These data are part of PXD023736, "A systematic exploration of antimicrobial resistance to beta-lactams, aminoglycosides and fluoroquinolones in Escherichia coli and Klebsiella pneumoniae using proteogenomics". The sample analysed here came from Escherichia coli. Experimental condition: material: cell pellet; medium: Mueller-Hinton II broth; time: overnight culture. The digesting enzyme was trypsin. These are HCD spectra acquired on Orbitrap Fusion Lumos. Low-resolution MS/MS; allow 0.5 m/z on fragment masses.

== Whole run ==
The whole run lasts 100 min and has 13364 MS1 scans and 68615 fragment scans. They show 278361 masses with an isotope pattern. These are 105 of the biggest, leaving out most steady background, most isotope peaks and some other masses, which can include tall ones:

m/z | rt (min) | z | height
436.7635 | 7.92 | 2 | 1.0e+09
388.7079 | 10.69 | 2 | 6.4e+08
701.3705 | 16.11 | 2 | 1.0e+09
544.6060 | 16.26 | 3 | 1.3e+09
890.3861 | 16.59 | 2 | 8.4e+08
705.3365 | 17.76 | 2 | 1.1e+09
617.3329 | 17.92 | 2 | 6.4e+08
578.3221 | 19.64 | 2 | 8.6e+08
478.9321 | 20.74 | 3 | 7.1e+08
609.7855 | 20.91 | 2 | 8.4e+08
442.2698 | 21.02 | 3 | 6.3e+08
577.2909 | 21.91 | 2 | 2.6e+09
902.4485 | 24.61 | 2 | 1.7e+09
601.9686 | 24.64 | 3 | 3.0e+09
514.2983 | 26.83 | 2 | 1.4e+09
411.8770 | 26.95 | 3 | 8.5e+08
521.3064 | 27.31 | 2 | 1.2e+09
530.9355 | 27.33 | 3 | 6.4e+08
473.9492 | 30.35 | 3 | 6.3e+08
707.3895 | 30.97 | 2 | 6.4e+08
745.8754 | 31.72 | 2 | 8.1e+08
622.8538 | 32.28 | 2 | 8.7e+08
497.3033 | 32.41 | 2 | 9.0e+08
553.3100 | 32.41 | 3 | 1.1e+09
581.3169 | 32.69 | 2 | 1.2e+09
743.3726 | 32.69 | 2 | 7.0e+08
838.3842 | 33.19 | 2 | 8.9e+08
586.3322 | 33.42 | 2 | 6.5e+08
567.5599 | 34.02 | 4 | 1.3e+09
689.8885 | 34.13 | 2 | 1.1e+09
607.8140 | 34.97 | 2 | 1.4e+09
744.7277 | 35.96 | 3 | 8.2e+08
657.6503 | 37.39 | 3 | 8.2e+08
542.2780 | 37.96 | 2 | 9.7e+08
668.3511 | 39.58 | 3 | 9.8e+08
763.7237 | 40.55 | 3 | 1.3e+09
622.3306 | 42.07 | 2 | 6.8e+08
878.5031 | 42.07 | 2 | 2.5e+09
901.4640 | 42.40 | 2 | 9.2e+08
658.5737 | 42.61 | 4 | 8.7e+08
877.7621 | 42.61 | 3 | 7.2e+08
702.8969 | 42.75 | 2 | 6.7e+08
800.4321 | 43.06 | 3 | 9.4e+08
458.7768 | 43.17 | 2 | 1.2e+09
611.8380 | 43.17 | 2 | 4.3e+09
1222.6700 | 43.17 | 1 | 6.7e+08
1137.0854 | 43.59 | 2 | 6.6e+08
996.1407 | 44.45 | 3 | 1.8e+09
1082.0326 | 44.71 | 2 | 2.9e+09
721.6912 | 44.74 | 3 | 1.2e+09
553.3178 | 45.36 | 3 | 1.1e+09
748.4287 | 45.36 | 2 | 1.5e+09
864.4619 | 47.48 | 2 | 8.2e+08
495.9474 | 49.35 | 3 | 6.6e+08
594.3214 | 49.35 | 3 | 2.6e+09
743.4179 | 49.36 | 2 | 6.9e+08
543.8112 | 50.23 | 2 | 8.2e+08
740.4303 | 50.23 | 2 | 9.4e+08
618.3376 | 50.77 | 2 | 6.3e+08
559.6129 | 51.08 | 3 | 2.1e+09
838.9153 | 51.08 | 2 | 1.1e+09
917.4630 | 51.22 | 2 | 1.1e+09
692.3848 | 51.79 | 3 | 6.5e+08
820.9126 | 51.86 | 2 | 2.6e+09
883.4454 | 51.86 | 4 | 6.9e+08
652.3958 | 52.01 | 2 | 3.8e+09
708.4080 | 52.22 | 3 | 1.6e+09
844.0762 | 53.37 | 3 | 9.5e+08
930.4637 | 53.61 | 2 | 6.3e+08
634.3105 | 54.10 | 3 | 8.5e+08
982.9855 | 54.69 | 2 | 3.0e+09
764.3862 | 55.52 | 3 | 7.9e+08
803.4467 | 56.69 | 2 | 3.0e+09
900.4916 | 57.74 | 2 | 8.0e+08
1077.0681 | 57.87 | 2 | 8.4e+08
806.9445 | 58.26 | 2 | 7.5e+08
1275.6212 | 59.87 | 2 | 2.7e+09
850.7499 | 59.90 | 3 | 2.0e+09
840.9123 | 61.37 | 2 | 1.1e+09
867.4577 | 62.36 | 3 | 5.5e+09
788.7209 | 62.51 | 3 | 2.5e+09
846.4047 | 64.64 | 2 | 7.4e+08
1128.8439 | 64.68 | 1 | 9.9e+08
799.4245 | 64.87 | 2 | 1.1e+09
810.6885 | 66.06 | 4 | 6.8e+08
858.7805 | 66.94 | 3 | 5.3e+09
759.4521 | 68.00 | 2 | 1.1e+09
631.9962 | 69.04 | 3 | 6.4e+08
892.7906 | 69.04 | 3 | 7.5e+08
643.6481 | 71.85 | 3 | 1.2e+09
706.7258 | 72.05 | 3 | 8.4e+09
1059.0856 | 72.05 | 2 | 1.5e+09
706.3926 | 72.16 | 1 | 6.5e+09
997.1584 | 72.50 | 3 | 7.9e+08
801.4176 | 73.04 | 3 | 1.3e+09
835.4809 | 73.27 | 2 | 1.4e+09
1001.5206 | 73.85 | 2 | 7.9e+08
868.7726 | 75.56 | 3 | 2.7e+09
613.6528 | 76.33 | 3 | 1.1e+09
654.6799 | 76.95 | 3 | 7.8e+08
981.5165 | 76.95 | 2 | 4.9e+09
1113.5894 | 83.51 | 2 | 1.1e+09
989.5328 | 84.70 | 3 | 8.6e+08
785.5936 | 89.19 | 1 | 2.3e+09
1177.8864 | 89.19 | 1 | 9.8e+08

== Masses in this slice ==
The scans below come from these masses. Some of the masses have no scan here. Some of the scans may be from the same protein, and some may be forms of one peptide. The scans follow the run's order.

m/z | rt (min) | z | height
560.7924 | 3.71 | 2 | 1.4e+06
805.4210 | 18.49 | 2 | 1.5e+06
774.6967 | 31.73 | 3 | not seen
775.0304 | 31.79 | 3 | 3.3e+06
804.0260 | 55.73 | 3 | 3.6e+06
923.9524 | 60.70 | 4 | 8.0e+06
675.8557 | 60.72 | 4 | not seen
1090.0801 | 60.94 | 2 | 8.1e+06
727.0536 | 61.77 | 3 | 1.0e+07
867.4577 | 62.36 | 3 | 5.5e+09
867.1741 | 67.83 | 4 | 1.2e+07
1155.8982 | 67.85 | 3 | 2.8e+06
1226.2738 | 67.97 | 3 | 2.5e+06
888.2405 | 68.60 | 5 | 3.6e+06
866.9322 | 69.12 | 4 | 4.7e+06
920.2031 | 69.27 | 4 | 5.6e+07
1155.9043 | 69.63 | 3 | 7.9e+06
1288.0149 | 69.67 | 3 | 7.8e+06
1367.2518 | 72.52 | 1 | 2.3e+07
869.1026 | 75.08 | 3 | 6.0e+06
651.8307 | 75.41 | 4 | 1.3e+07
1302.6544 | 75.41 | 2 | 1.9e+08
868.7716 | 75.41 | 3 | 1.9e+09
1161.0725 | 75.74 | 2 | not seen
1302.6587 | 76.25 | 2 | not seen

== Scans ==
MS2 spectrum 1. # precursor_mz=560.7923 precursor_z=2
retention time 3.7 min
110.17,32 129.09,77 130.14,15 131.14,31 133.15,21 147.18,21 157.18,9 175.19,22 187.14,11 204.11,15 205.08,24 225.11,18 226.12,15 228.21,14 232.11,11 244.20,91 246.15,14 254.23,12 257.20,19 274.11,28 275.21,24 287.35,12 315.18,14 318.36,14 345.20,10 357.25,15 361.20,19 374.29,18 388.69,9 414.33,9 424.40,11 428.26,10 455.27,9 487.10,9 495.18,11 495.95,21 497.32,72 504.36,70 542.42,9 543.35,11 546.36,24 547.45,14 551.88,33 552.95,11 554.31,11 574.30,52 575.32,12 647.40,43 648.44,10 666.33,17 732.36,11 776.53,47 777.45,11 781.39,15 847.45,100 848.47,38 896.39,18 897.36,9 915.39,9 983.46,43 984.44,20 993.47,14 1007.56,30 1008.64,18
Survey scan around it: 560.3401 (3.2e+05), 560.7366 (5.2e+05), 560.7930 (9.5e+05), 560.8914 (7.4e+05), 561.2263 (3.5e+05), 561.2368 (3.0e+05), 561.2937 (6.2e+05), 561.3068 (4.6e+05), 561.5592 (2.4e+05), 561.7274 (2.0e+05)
Peptide call: IC[+57.0215]AETGKSVR [99%]
Ions assigned: 157.18 y(1)-H2O, 175.19 y(1), 246.15 a(2), 257.20 y(2)-NH3, 274.11 b(2) or y(2), 345.20 b(3), 361.20 y(3), 388.69 y(7)^2, 424.40 y(8)^2 or b(8)^2, 504.36 y(9)^2, 546.36 y(5), 551.88 parent-H2O^2, 647.40 y(6), 648.44 y(6)+i, 732.36 a(7), 776.53 y(7), 777.45 y(7)+i, 847.45 y(8), 848.47 y(8)+i, 1007.56 y(9), 1008.64 y(9)+i

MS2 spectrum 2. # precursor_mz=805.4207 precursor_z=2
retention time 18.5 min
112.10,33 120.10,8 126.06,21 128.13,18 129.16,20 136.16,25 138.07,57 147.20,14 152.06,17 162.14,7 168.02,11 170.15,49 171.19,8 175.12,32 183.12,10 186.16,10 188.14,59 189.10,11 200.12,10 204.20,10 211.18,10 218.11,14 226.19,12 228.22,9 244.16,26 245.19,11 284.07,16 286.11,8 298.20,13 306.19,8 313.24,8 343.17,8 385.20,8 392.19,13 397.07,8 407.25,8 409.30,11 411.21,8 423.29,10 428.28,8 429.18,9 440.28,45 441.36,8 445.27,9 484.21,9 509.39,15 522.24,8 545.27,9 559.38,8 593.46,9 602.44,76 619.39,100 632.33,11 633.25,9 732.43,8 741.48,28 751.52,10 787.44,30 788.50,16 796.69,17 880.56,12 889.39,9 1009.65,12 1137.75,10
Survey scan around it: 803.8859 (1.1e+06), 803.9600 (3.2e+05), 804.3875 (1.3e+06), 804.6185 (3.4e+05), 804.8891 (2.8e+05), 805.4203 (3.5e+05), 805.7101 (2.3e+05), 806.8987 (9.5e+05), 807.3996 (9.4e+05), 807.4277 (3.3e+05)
Peptide call: SEANAQATNAVIPPAR [70%]
Ions assigned: 175.12 y(1), 228.22 y(2)-H2O, 343.17 y(3), 385.20 b(4)-NH3, 423.29 y(4)-NH3, 440.28 y(4), 441.36 y(4)+i, 445.27 a(5), 796.69 parent-H2O^2, 1009.65 y(10), 1137.75 y(11)

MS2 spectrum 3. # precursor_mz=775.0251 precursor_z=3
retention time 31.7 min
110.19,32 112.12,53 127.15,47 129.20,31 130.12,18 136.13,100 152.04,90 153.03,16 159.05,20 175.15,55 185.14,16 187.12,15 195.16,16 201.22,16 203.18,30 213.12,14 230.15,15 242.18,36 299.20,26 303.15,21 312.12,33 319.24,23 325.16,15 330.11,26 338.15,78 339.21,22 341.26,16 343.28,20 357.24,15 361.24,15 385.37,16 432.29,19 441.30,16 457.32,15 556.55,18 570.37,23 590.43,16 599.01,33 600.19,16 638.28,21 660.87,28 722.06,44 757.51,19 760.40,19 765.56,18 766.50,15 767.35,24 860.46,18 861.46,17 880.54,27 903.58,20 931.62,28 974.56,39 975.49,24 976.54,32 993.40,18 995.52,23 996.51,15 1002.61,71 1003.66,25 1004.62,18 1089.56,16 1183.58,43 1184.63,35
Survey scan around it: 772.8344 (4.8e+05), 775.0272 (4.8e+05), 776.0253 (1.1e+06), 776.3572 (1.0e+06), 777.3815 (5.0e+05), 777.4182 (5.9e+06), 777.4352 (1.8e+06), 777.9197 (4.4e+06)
Peptide call: VYRPSAWAAHGMDIEGQDYR via the M+1 peak [80%]
Ions assigned: 110.19 immonium H, 136.13 immonium Y, 159.05 immonium W, 175.15 y(1), 338.15 y(2), 570.37 b(10)^2, 599.01 b(11)^2, 638.28 y(5), 660.87 y(11)^2, 722.06 b(13)^2, 767.35 y(6), 860.46 y(15)^2 or b(7), 880.54 y(7), 903.58 a(8), 931.62 b(8), 974.56 a(9), 995.52 y(8), 996.51 y(8)+i, 1002.61 b(9), 1003.66 b(9)+i, 1183.58 y(10), 1184.63 y(10)+i

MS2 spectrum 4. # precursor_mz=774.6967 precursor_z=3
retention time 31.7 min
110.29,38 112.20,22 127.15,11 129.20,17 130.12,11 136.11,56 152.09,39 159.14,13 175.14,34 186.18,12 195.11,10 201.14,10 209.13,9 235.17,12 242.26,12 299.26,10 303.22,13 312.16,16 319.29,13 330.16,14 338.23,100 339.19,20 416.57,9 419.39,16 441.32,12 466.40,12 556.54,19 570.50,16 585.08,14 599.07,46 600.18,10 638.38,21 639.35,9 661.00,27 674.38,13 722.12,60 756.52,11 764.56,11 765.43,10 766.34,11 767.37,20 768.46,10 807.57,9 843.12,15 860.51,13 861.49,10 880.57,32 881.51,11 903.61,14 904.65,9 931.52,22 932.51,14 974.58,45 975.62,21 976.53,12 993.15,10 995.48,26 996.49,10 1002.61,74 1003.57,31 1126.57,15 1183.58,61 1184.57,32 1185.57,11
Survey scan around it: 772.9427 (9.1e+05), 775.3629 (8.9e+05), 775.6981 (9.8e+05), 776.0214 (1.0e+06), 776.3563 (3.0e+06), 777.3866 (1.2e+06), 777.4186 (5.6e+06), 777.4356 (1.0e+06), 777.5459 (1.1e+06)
Peptide call: VYRPSAWAAHGMDIEGQDYR [99%]
Ions assigned: 110.29 immonium H, 136.11 immonium Y, 159.14 immonium W, 175.14 y(1), 235.17 a(2), 338.23 y(2), 419.39 b(3), 466.40 b(8)^2, 570.50 b(10)^2, 599.07 b(11)^2, 638.38 y(5), 639.35 y(5)+i, 661.00 y(11)^2, 674.38 b(6), 722.12 b(13)^2, 767.37 y(6), 768.46 y(6)+i, 843.12 b(15)^2, 860.51 b(7) or y(15)^2, 880.57 y(7), 881.51 y(7)+i, 931.52 b(8), 932.51 b(8)+i, 974.58 a(9), 993.15 b(18)^2, 995.48 y(8), 996.49 y(8)+i, 1002.61 b(9), 1003.57 b(9)+i, 1126.57 y(9), 1183.58 y(10), 1184.57 y(10)+i

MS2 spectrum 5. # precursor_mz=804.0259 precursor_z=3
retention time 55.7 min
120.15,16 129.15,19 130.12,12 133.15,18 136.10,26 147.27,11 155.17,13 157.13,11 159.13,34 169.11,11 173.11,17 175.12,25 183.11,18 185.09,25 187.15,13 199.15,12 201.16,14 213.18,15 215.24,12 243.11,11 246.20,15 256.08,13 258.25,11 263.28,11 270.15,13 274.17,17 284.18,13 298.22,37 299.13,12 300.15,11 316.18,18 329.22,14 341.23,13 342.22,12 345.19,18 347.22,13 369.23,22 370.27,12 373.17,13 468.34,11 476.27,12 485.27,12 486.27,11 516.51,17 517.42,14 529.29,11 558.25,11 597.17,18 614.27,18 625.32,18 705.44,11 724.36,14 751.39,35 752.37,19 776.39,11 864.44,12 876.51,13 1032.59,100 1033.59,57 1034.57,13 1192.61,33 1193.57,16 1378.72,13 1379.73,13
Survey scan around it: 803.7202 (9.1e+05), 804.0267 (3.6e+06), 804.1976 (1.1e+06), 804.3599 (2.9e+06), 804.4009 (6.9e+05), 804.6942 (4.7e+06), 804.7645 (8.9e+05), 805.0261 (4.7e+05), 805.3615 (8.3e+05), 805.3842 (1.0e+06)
Peptide call: EADAC[+57.0215]LAATEWC[+57.0215]PAIHEYFR [99%]
Ions assigned: 120.15 immonium F, 136.10 immonium Y, 157.13 y(1)-H2O, 159.13 immonium W, 173.11 a(2), 175.12 y(1), 183.11 b(2)-H2O, 201.16 b(2), 298.22 b(3)-H2O, 316.18 b(3), 369.23 b(4)-H2O, 468.34 y(7)^2 or y(3)-NH3, 485.27 y(3), 529.29 b(5)-H2O, 614.27 y(4), 751.39 y(5), 752.37 y(5)+i, 864.44 y(6), 1032.59 y(8), 1033.59 y(8)+i, 1192.61 y(9), 1193.57 y(9)+i, 1378.72 y(10), 1379.73 y(10)+i

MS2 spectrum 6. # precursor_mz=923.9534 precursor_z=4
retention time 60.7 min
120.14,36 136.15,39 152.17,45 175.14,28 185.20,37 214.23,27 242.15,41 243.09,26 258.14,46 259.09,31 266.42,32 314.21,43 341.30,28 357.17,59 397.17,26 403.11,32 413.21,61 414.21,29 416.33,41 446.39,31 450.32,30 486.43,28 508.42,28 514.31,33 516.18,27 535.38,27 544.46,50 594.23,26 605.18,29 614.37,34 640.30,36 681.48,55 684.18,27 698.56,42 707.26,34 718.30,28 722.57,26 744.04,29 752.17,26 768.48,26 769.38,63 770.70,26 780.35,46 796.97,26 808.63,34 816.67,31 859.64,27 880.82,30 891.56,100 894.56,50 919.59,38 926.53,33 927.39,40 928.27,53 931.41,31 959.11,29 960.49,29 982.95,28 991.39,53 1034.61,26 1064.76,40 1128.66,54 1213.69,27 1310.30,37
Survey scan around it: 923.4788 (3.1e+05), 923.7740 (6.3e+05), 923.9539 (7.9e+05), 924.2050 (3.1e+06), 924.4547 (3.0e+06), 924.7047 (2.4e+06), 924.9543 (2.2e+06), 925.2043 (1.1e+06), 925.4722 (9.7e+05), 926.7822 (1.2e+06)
Peptide call: LAEVTGFPC[+57.0215]VPAEDLIEATSDC[+57.0215]GAYVM[+15.9949]VHGALKR [99%]
Ions assigned: 120.14 immonium F, 136.15 immonium Y, 152.17 y(2)^2, 175.14 y(1), 185.20 b(2), 314.21 b(3), 341.30 y(6)^2, 413.21 b(4), 416.33 y(3), 514.31 b(5), 544.46 y(5), 681.48 y(6), 718.30 b(7), 744.04 b(14)^2, 780.35 y(7), 796.97 y(14)^2, 919.59 parent-H2O^4, 926.53 y(17)^2, 927.39 y(8), 960.49 y(26)^3, 991.39 y(18)^2, 1310.30 y(24)^2

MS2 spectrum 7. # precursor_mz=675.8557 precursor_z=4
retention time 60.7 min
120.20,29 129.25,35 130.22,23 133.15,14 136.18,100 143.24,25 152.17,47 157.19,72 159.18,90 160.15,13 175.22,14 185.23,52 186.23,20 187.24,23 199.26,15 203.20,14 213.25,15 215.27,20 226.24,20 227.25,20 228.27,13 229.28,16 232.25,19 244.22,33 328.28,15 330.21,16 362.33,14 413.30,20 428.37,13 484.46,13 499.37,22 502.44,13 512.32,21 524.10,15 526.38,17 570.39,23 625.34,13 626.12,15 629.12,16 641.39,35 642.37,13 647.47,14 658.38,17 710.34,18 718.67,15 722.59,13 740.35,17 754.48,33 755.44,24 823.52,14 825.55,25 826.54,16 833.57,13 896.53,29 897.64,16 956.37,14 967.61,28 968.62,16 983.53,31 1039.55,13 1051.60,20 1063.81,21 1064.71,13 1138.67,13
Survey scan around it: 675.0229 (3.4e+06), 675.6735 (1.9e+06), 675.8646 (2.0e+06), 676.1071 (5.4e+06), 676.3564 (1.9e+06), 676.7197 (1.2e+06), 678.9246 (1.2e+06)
Peptide call: AIWGFN[+0.9840]GTERPGAVYLAAALAAHSQK [70%]; alternatively AIWGFNGTERPGAVYLAAALAAHSQK via the M+1 peak [20%]
Deamidation and a 13C precursor both add about 1 Da.
Ions assigned, assuming the first: 120.20 immonium F, 129.25 y(1)-H2O, 136.18 immonium Y, 157.19 a(2), 159.18 immonium W, 185.23 b(2), 362.33 y(3), 413.30 y(8)^2, 428.37 b(4), 484.46 y(10)^2, 499.37 y(4), 570.39 y(5), 641.39 y(6), 642.37 y(6)+i, 754.48 y(7), 825.55 y(8), 826.54 y(8)+i, 896.53 y(9), 897.64 y(9)+i, 967.61 y(10), 968.62 y(10)+i, 1063.81 y(21)^2

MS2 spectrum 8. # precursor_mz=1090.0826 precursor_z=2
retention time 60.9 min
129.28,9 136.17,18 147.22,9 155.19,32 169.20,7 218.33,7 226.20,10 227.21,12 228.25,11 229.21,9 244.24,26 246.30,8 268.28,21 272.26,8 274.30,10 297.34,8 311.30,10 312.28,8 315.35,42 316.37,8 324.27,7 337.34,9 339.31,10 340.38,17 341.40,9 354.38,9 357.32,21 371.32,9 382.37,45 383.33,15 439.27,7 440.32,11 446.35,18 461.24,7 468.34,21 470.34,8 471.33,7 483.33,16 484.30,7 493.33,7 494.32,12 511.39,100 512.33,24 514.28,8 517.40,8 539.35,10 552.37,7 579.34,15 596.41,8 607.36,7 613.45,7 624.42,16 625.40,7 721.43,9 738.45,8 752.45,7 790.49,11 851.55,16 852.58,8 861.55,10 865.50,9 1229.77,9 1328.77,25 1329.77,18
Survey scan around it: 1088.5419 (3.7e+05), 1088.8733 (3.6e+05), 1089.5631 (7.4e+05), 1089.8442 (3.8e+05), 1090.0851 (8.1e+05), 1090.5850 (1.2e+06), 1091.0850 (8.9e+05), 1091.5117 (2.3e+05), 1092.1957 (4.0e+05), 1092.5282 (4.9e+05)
Peptide call: [+26.0157]-AGLNEINLPELQAGSSIMPAK [90%]
Ions assigned: 129.28 y(1)-H2O, 147.22 y(1), 155.19 b(2), 218.33 y(2), 268.28 b(3), 297.34 y(3)-H2O, 315.35 y(3), 354.38 a(4), 382.37 b(4), 383.33 b(4)+i, 446.35 y(4), 483.33 a(5), 493.33 b(5)-H2O, 494.32 b(5)-NH3, 511.39 b(5), 512.33 b(5)+i, 596.41 a(6), 607.36 b(6)-NH3, 624.42 b(6), 625.40 b(6)+i, 721.43 b(7)-NH3, 738.45 b(7), 790.49 y(8), 851.55 b(8), 852.58 b(8)+i, 861.55 y(9), 1328.77 y(13), 1329.77 y(13)+i

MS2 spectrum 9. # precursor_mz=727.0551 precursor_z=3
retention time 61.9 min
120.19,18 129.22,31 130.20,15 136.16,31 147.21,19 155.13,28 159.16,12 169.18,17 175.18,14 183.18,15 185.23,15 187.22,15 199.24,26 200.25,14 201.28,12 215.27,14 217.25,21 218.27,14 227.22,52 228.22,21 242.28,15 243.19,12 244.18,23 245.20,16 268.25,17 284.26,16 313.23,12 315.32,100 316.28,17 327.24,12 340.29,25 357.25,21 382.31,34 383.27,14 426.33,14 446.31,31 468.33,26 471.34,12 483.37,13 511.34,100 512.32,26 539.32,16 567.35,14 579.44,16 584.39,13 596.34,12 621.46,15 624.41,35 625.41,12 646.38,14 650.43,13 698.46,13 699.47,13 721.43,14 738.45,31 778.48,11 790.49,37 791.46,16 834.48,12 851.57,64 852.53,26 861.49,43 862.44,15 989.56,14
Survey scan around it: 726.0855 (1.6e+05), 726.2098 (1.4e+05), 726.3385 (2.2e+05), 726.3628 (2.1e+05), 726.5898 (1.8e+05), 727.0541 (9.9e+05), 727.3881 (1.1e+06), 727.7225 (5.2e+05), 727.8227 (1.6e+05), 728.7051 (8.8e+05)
Same neutral mass as scan 8, in a different charge state. Recurring here: scan 8's b(6), b(7), b(8), y(1), y(3), y(4), y(8) and y(9).
Peptide call: [+26.0157]-AGLNEINLPELQAGSSIMPAK [90%]
Ions assigned: 129.22 y(1)-H2O, 147.21 y(1), 155.13 b(2), 268.25 b(3), 315.32 y(3), 382.31 b(4), 446.31 y(4), 483.37 a(5), 511.34 b(5), 512.32 b(5)+i, 539.32 b(10)^2, 624.41 b(6), 625.41 b(6)+i, 646.38 y(6), 738.45 b(7), 778.48 y(15)^2, 790.49 y(8), 791.46 y(8)+i, 834.48 b(8)-NH3, 851.57 b(8), 852.53 b(8)+i, 861.49 y(9), 862.44 y(9)+i, 989.56 y(10)

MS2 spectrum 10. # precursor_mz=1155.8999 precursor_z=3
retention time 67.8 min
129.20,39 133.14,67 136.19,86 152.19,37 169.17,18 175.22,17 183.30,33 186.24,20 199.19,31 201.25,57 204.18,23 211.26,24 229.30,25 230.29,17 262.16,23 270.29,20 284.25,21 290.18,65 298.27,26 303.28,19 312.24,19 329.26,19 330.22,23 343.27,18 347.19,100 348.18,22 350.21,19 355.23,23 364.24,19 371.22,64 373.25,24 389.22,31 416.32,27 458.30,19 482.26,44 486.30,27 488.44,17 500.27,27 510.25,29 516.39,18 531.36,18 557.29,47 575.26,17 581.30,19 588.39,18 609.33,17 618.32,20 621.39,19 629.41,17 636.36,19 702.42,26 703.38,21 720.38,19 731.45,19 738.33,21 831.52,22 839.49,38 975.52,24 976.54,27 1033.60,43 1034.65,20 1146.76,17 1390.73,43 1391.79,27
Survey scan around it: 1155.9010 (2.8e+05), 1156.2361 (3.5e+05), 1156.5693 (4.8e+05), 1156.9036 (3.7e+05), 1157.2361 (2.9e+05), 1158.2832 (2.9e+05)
Peptide call: EVC[+57.0215]EGYVYN[+0.9840]SIGIVTYLNPFIGHHNGDIVGK [70%]; alternatively EVC[+57.0215]EGYVYNSIGIVTYLN[+0.9840]PFIGHHNGDIVGK [5%]
The fragments leave the site open.
Ions assigned, assuming the first: 129.20 y(1)-H2O, 136.19 immonium Y, 152.19 y(3)^2, 201.25 a(2), 204.18 y(2), 229.30 b(2), 303.28 y(3), 371.22 b(3)-H2O, 389.22 b(3), 416.32 y(4), 500.27 b(4)-H2O, 531.36 y(5), 557.29 b(5)-H2O, 575.26 b(5), 588.39 y(6), 702.42 y(7), 720.38 b(6)-H2O, 738.33 b(6), 839.49 y(8), 976.54 y(9), 1033.60 y(10), 1034.65 y(10)+i, 1146.76 y(11), 1390.73 y(13), 1391.79 y(13)+i

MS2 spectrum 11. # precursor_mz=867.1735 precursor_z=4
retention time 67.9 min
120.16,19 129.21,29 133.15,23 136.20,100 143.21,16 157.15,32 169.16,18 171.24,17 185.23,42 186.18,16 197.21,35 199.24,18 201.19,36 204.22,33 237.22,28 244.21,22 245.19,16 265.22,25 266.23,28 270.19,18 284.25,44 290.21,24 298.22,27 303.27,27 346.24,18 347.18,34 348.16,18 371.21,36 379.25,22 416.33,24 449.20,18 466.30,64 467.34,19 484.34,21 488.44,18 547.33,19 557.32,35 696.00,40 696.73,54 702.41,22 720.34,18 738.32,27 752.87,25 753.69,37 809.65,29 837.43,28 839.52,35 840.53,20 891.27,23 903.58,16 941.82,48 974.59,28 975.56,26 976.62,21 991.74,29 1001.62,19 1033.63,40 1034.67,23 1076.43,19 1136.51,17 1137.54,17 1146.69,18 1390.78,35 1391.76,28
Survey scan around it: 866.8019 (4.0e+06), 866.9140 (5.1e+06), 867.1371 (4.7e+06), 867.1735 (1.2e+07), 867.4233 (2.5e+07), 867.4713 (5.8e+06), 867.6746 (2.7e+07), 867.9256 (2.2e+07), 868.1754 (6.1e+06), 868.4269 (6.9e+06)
Peptide call: EVC[+57.0215]EGYVYNSIGIVTYLN[+0.9840]PFIGHHNGDIVGK [55%]; alternatively EVC[+57.0215]EGYVYN[+0.9840]SIGIVTYLNPFIGHHNGDIVGK [30%]
The fragments leave the site open.
Ions assigned, assuming the first: 120.16 immonium F, 129.21 y(1)-H2O, 136.20 immonium Y, 201.19 a(2), 204.22 y(2), 266.23 y(5)^2, 303.27 y(3), 371.21 b(3)-H2O, 416.33 y(4), 547.33 a(5), 557.32 b(5)-H2O, 696.00 y(13)^2, 702.41 y(7), 720.34 b(6)-H2O, 738.32 b(6), 753.69 y(14)^2, 837.43 b(7), 839.52 y(8), 840.53 y(8)+i, 941.82 y(17)^2, 991.74 y(18)^2, 1033.63 y(10), 1034.67 y(10)+i, 1146.69 y(11), 1390.78 y(13), 1391.76 y(13)+i

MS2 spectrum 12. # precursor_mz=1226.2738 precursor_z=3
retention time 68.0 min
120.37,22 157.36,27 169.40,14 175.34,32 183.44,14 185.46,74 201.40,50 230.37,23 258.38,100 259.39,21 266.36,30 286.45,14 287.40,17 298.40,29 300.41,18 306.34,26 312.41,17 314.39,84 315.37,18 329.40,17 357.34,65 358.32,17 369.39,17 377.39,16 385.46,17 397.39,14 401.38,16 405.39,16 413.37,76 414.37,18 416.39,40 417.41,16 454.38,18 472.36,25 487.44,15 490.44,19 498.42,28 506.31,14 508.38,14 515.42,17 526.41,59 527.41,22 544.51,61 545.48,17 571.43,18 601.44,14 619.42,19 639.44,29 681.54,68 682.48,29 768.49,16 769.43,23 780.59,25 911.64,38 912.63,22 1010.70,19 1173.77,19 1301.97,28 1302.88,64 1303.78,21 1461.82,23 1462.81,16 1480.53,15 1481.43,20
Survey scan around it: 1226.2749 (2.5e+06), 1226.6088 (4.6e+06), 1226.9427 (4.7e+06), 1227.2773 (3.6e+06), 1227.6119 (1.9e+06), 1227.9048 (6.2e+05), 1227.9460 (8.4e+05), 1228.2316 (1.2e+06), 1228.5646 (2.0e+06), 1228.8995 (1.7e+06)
Against scan 6, the neutral mass is about 15.98 Da lighter. The peaks in common include that scan's b(3), b(4), y(1), y(3), y(5), y(6) and y(7). Moved by the same mass: scan 6's y(8) to 911.64.
Peptide call: LAEVTGFPC[+57.0215]VPAEDLIEATSDC[+57.0215]GAYVMVHGALKR [90%]
Ions assigned: 175.34 y(1), 314.39 b(3), 413.37 b(4), 414.37 b(4)+i, 416.39 y(3), 417.41 y(3)+i, 487.44 y(4), 526.41 y(5)-H2O, 544.51 y(5), 545.48 y(5)+i, 571.43 b(6), 681.54 y(6), 682.48 y(6)+i, 780.59 y(7), 911.64 y(8), 912.63 y(8)+i, 1010.70 y(9), 1173.77 y(10), 1461.82 y(13), 1462.81 y(13)+i, 1480.53 y(27)^2

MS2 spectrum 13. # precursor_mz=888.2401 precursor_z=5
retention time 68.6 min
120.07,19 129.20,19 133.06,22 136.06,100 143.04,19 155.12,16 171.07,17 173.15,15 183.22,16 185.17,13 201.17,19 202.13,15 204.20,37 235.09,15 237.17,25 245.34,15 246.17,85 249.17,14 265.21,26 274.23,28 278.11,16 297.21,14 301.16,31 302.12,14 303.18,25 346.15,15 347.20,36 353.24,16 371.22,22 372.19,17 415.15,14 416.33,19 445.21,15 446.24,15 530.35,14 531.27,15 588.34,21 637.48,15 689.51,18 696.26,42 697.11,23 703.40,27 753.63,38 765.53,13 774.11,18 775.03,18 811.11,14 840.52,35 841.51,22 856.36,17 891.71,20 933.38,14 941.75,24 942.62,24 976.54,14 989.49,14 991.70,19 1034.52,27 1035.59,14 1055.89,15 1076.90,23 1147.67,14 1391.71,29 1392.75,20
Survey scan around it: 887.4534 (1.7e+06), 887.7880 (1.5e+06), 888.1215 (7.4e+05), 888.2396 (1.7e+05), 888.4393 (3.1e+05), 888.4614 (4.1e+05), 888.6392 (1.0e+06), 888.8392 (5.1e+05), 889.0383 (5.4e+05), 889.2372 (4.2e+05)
Peptide call: C[+57.0215]INGITANKEVC[+57.0215]EGYVYNSIGIVTYLNPFIGHHN[+0.9840]GDIVGK [90%]
Ions assigned: 120.07 immonium F, 133.06 a(1), 136.06 immonium Y, 204.20 y(2), 246.17 a(2), 274.23 b(2), 303.18 y(3), 371.22 b(3)-NH3, 416.33 y(4), 445.21 b(4), 530.35 a(5), 531.27 y(5), 588.34 y(6), 696.26 y(13)^2, 703.40 y(7), 753.63 y(14)^2, 774.11 b(14)^2, 840.52 y(8), 841.51 y(8)+i, 891.71 y(16)^2, 991.70 y(18)^2, 1034.52 y(10), 1035.59 y(10)+i, 1076.90 y(20)^2, 1147.67 y(11), 1391.71 y(13), 1392.75 y(13)+i

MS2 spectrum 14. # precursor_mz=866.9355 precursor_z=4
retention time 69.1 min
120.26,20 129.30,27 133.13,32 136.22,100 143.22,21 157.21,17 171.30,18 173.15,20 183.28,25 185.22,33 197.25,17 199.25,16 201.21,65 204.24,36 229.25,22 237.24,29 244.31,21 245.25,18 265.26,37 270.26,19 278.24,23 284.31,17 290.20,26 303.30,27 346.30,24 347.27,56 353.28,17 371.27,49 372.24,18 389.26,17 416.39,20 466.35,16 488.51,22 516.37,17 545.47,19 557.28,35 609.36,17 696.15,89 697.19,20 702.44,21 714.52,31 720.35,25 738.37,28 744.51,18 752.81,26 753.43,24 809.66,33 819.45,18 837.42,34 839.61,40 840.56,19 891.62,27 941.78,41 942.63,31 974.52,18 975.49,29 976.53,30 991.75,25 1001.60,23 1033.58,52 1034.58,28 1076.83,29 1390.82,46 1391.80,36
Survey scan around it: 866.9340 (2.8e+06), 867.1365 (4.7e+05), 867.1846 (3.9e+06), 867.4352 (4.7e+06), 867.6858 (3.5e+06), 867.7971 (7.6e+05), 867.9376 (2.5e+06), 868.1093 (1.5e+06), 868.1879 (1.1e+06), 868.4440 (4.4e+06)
Relative to scan 13, the neutral mass is about 972.45 Da lighter. Shared peaks include that scan's y(2), y(3), y(4) and y(13)^2.
Peptide call: EVC[+57.0215]EGYVYNSIGIVTYLNPFIGHHNGDIVGK [90%]
Ions assigned: 120.26 immonium F, 136.22 immonium Y, 201.21 a(2), 204.24 y(2), 229.25 b(2), 303.30 y(3), 371.27 b(3)-H2O, 389.26 b(3), 416.39 y(4), 557.28 b(5)-H2O, 696.15 y(13)^2, 702.44 y(7), 720.35 b(6)-H2O, 738.37 b(6), 809.66 y(15)^2, 819.45 b(7)-H2O, 837.42 b(7), 839.61 y(8), 840.56 y(8)+i, 941.78 y(17)^2, 976.53 y(9), 1033.58 y(10), 1034.58 y(10)+i, 1390.82 y(13), 1391.80 y(13)+i

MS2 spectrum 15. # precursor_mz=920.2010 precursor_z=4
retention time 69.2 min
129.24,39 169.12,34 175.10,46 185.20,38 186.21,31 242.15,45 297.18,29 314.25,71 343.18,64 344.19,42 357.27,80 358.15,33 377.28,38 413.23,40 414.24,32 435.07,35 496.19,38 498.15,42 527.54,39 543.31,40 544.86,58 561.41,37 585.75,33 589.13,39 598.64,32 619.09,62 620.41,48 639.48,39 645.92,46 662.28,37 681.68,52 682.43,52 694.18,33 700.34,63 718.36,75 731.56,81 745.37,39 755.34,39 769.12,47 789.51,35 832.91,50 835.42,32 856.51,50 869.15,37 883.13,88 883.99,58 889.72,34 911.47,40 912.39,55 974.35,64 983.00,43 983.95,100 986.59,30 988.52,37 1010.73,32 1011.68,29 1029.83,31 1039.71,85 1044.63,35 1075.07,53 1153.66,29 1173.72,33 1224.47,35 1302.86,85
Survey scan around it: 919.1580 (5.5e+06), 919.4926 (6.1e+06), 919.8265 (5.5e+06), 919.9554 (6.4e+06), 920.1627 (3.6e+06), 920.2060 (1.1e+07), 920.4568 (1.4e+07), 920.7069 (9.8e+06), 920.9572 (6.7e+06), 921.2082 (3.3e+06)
Peptide call: LAEVTGFPC[+57.0215]VPAEDLIEATSDC[+57.0215]GAYVMVHGALKR via the M+1 peak [85%]
Ions assigned: 175.10 y(1), 185.20 b(2), 297.18 b(3)-NH3, 314.25 b(3), 413.23 b(4), 681.68 y(6), 718.36 b(7), 911.47 y(8), 983.00 y(18)^2, 1010.73 y(9), 1039.71 y(19)^2, 1153.66 y(21)^2 or b(11)-H2O, 1173.72 y(10)

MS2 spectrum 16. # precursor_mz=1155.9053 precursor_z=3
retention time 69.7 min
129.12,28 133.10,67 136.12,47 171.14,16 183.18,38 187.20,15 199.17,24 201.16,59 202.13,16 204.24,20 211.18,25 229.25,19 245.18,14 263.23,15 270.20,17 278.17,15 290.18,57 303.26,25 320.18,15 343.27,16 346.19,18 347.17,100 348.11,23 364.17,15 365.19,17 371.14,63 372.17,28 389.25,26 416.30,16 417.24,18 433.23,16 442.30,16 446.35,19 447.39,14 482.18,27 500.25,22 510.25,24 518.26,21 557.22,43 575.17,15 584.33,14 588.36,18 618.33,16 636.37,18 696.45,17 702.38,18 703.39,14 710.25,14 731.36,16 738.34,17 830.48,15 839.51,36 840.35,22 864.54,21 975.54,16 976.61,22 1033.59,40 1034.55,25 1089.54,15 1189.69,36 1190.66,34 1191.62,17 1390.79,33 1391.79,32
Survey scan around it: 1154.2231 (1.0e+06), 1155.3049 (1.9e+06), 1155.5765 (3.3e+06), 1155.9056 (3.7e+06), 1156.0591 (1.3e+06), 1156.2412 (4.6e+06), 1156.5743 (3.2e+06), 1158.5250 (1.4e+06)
Peptide call: EVC[+57.0215]EGYVYNSIGIVTYLNPFIGHHNGDIVGK via the M+1 peak [75%]
Ions assigned: 129.12 y(1)-H2O, 136.12 immonium Y, 187.20 y(2)-NH3, 201.16 a(2), 204.24 y(2), 211.18 b(2)-H2O, 229.25 b(2), 303.26 y(3), 371.14 b(3)-H2O, 389.25 b(3), 416.30 y(4), 500.25 b(4)-H2O, 518.26 b(4), 557.22 b(5)-H2O, 575.17 b(5), 588.36 y(6), 702.38 y(7), 738.34 b(6), 839.51 y(8), 840.35 y(8)+i, 976.61 y(9), 1033.59 y(10), 1034.55 y(10)+i, 1390.79 y(13), 1391.79 y(13)+i

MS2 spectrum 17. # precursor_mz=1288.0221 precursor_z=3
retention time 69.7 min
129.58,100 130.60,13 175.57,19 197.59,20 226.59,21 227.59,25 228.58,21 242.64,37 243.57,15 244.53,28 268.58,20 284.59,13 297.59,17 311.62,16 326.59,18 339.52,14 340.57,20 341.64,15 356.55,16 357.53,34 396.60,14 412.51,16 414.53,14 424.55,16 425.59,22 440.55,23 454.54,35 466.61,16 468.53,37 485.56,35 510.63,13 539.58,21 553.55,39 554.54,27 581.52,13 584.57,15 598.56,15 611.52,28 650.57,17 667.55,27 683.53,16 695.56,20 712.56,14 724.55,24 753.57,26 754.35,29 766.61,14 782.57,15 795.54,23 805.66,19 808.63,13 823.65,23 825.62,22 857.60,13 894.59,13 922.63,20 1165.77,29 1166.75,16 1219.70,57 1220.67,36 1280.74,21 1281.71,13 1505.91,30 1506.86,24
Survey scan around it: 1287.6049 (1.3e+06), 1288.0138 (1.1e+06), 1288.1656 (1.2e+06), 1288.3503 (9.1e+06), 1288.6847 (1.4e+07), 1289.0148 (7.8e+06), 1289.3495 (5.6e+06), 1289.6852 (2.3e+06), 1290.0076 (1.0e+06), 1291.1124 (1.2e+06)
Peptide call: AGLNEINLPELQAGSSIMPAKVNPVVPEVVNQVC[+57.0215]FK [90%]
Ions assigned: 242.64 b(3), 356.55 b(4), 454.54 y(3), 468.53 b(5)-NH3, 485.56 b(5), 553.55 y(4), 581.52 b(6)-NH3, 598.56 b(6), 695.56 b(7)-NH3, 712.56 b(7), 795.54 y(6), 808.63 b(8)-NH3, 825.62 b(8), 894.59 y(7), 922.63 b(9), 1219.70 y(10), 1220.67 y(10)+i

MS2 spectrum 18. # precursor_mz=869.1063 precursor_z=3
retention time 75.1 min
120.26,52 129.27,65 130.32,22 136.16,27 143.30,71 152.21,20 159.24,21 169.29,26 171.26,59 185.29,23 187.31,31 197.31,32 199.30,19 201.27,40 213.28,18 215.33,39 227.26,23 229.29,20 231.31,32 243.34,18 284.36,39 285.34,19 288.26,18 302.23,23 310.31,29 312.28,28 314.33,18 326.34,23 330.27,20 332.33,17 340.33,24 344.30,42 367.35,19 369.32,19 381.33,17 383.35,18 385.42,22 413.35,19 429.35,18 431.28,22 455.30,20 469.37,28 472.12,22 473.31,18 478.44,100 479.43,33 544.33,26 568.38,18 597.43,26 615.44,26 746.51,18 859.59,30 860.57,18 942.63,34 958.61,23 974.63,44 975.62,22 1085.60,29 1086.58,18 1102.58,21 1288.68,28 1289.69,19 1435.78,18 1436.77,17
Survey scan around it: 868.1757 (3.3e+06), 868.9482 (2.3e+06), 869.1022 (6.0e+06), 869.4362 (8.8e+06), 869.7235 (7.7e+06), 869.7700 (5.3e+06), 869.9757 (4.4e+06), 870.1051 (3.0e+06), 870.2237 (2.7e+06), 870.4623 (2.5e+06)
Peptide call: GLLTEAELDDIFSVQN[+0.9840]LMHPAYK [95%]
Ions assigned: 120.26 immonium F, 129.27 y(1)-H2O, 136.16 immonium Y, 143.30 a(2), 171.26 b(2), 284.36 b(3), 310.31 y(2), 367.35 b(4)-H2O, 381.33 y(3), 385.42 b(4), 478.44 y(4), 479.43 y(4)+i, 597.43 y(5)-H2O, 615.44 y(5), 746.51 y(6), 859.59 y(7), 860.57 y(7)+i, 942.63 b(9), 974.63 y(8), 975.62 y(8)+i, 1085.60 y(9)-NH3, 1086.58 y(9)-NH3+i, 1102.58 y(9), 1288.68 y(11), 1289.69 y(11)+i, 1435.78 y(12), 1436.77 y(12)+i

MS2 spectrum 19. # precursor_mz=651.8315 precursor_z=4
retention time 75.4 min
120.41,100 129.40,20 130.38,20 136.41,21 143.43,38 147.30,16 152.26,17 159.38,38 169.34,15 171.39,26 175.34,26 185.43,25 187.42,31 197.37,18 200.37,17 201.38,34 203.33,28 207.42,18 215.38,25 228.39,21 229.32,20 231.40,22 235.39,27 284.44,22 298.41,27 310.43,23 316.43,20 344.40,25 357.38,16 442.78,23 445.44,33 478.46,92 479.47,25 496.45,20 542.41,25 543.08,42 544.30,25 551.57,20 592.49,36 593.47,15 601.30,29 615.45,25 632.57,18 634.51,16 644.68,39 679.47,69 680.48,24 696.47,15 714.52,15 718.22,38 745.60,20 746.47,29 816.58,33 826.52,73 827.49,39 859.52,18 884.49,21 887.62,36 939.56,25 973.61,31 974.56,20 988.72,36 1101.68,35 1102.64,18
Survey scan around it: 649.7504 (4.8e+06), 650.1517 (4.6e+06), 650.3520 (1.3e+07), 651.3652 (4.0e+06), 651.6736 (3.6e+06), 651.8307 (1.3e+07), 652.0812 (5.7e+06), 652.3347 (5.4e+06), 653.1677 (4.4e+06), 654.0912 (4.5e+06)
Against scan 18, this peptide measures about 1.00 Da lighter. The peaks in common include that scan's y(2), y(4), y(5), y(6) and y(7).
Peptide call: GLLTEAELDDIFSVQNLMHPAYK [99%]
Ions assigned: 147.30 y(1), 310.43 y(2), 357.38 a(4), 478.46 y(4), 479.47 y(4)+i, 496.45 b(5)-H2O, 551.57 y(9)^2, 615.45 y(5), 644.68 y(11)^2, 696.47 b(7)-H2O, 714.52 b(7), 718.22 y(12)^2, 746.47 y(6), 816.58 b(15)^2, 859.52 y(7), 973.61 y(8), 974.56 y(8)+i, 1101.68 y(9), 1102.64 y(9)+i

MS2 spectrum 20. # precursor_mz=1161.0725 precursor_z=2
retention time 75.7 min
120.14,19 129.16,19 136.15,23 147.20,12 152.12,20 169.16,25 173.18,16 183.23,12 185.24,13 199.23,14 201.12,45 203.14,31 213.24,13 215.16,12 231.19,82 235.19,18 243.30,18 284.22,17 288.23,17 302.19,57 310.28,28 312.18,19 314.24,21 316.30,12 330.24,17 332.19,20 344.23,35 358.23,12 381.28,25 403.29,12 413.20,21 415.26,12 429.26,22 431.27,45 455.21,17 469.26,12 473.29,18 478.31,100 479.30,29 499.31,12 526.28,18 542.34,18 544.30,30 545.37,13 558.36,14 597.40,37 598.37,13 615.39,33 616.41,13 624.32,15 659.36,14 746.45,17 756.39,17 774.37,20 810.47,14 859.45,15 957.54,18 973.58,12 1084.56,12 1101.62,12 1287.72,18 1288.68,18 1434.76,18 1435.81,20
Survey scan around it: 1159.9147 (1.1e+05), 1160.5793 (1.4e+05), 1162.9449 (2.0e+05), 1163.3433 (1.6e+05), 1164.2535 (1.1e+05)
Against scan 19, the neutral mass is about 283.17 Da lighter. Recurring here: that scan's y(1), y(2), y(4), y(5), y(6), y(8) and y(9). Moved by the same mass: scan 19's b(7) to 431.27 (b(4) here).
Peptide call: TEAELDDIFSVQNLMHPAYK [90%]
Ions assigned: 120.14 immonium F, 129.16 y(1)-H2O, 136.15 immonium Y, 147.20 y(1), 203.14 a(2), 213.24 b(2)-H2O, 231.19 b(2), 284.22 b(3)-H2O, 302.19 b(3), 310.28 y(2), 381.28 y(3), 403.29 a(4), 413.20 b(4)-H2O, 431.27 b(4), 478.31 y(4), 479.30 y(4)+i, 526.28 b(5)-H2O, 544.30 b(5), 545.37 b(5)+i, 597.40 y(5)-H2O, 615.39 y(5), 616.41 y(5)+i, 659.36 b(6), 746.45 y(6), 756.39 b(7)-H2O, 774.37 b(7), 859.45 y(7) or a(8), 973.58 y(8), 1084.56 y(9)-NH3, 1101.62 y(9), 1287.72 y(11), 1288.68 y(11)+i, 1434.76 y(12), 1435.81 y(12)+i

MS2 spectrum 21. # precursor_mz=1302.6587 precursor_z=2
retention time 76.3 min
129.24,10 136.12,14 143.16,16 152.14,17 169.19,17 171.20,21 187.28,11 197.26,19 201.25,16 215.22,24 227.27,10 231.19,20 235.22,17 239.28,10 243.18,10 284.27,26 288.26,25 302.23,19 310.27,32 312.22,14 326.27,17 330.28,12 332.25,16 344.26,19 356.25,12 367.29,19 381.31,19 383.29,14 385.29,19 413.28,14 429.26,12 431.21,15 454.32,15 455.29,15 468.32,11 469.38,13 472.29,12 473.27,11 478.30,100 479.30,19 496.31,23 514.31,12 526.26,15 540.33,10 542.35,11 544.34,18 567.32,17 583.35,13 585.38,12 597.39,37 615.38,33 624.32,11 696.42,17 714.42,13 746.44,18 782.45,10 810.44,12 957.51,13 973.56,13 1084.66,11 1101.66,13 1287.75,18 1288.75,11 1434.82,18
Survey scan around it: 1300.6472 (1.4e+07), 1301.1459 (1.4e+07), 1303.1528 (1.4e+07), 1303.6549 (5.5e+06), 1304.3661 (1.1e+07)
The same neutral mass as scan 19, in a different charge state. Shared peaks include that scan's b(7), y(2), y(4), y(5), y(6), y(8) and y(9).
Peptide call: GLLTEAELDDIFSVQNLMHPAYK [99%]
Ions assigned: 129.24 y(1)-H2O, 136.12 immonium Y, 143.16 a(2), 171.20 b(2), 284.27 b(3), 310.27 y(2), 367.29 b(4)-H2O, 381.31 y(3), 385.29 b(4), 478.30 y(4), 479.30 y(4)+i, 496.31 b(5)-H2O, 514.31 b(5), 567.32 b(6)-H2O, 585.38 b(6), 597.39 y(5)-H2O, 615.38 y(5), 696.42 b(7)-H2O, 714.42 b(7), 746.44 y(6), 973.56 y(8), 1101.66 y(9), 1287.75 y(11), 1288.75 y(11)+i, 1434.82 y(12)

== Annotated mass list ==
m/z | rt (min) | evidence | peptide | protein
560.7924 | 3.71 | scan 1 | IC[+57.0215]AETGKSVR | aspA
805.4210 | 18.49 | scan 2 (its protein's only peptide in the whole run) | SEANAQATNAVIPPAR (uncertain) | yidQ, if the peptide is right (rests on one peptide)
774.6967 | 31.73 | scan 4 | VYRPSAWAAHGMDIEGQDYR | fucI
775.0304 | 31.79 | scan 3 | VYRPSAWAAHGMDIEGQDYR via the M+1 peak (uncertain) | fucI, if the peptide is right
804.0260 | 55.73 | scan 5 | EADAC[+57.0215]LAATEWC[+57.0215]PAIHEYFR | fucI
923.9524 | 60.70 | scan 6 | LAEVTGFPC[+57.0215]VPAEDLIEATSDC[+57.0215]GAYVM[+15.9949]VHGALKR | aspA
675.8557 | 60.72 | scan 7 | AIWGFN[+0.9840]GTERPGAVYLAAALAAHSQK (uncertain) | fucI
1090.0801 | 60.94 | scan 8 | [+26.0157]-AGLNEINLPELQAGSSIMPAK | aspA
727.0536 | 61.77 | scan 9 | [+26.0157]-AGLNEINLPELQAGSSIMPAK | aspA
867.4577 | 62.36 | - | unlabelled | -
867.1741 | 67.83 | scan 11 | EVC[+57.0215]EGYVYNSIGIVTYLN[+0.9840]PFIGHHNGDIVGK (site uncertain) | aspA
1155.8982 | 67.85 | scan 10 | EVC[+57.0215]EGYVYN[+0.9840]SIGIVTYLNPFIGHHNGDIVGK (uncertain) | aspA, if the peptide is right
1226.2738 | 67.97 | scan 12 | LAEVTGFPC[+57.0215]VPAEDLIEATSDC[+57.0215]GAYVMVHGALKR | aspA
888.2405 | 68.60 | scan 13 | C[+57.0215]INGITANKEVC[+57.0215]EGYVYNSIGIVTYLNPFIGHHN[+0.9840]GDIVGK | aspA
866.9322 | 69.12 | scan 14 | EVC[+57.0215]EGYVYNSIGIVTYLNPFIGHHNGDIVGK | aspA
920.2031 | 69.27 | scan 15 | LAEVTGFPC[+57.0215]VPAEDLIEATSDC[+57.0215]GAYVMVHGALKR via the M+1 peak | aspA
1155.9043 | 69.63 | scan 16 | EVC[+57.0215]EGYVYNSIGIVTYLNPFIGHHNGDIVGK via the M+1 peak (uncertain) | aspA, if the peptide is right
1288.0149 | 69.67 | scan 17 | AGLNEINLPELQAGSSIMPAKVNPVVPEVVNQVC[+57.0215]FK | aspA
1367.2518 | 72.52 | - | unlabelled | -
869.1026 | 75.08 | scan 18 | GLLTEAELDDIFSVQN[+0.9840]LMHPAYK | aspA
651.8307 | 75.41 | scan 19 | GLLTEAELDDIFSVQNLMHPAYK | aspA
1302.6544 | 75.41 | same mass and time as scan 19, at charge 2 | GLLTEAELDDIFSVQNLMHPAYK | aspA
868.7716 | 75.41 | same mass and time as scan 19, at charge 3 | GLLTEAELDDIFSVQNLMHPAYK | aspA
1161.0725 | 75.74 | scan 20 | TEAELDDIFSVQNLMHPAYK | aspA
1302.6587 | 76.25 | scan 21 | GLLTEAELDDIFSVQNLMHPAYK | aspA

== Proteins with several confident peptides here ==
- Scans 1, 6, 8, 9, 11, 12, 13, 14, 15, 17, 18, 19, 20 and 21: 8 peptides of Aspartate ammonia-lyase (aspA, Q8XDS0). These scans cover residues 253-286, 307-342, 390-439 and 446-468 of its 478 residues. Scans 10 and 16 may belong here too.
- Scans 4, 5 and 7: 3 peptides of L-fucose isomerase (fucI, Q8X6R5). These scans cover residues 106-131, 423-442 and 561-580 of its 591 residues. Scan 3 may belong here too.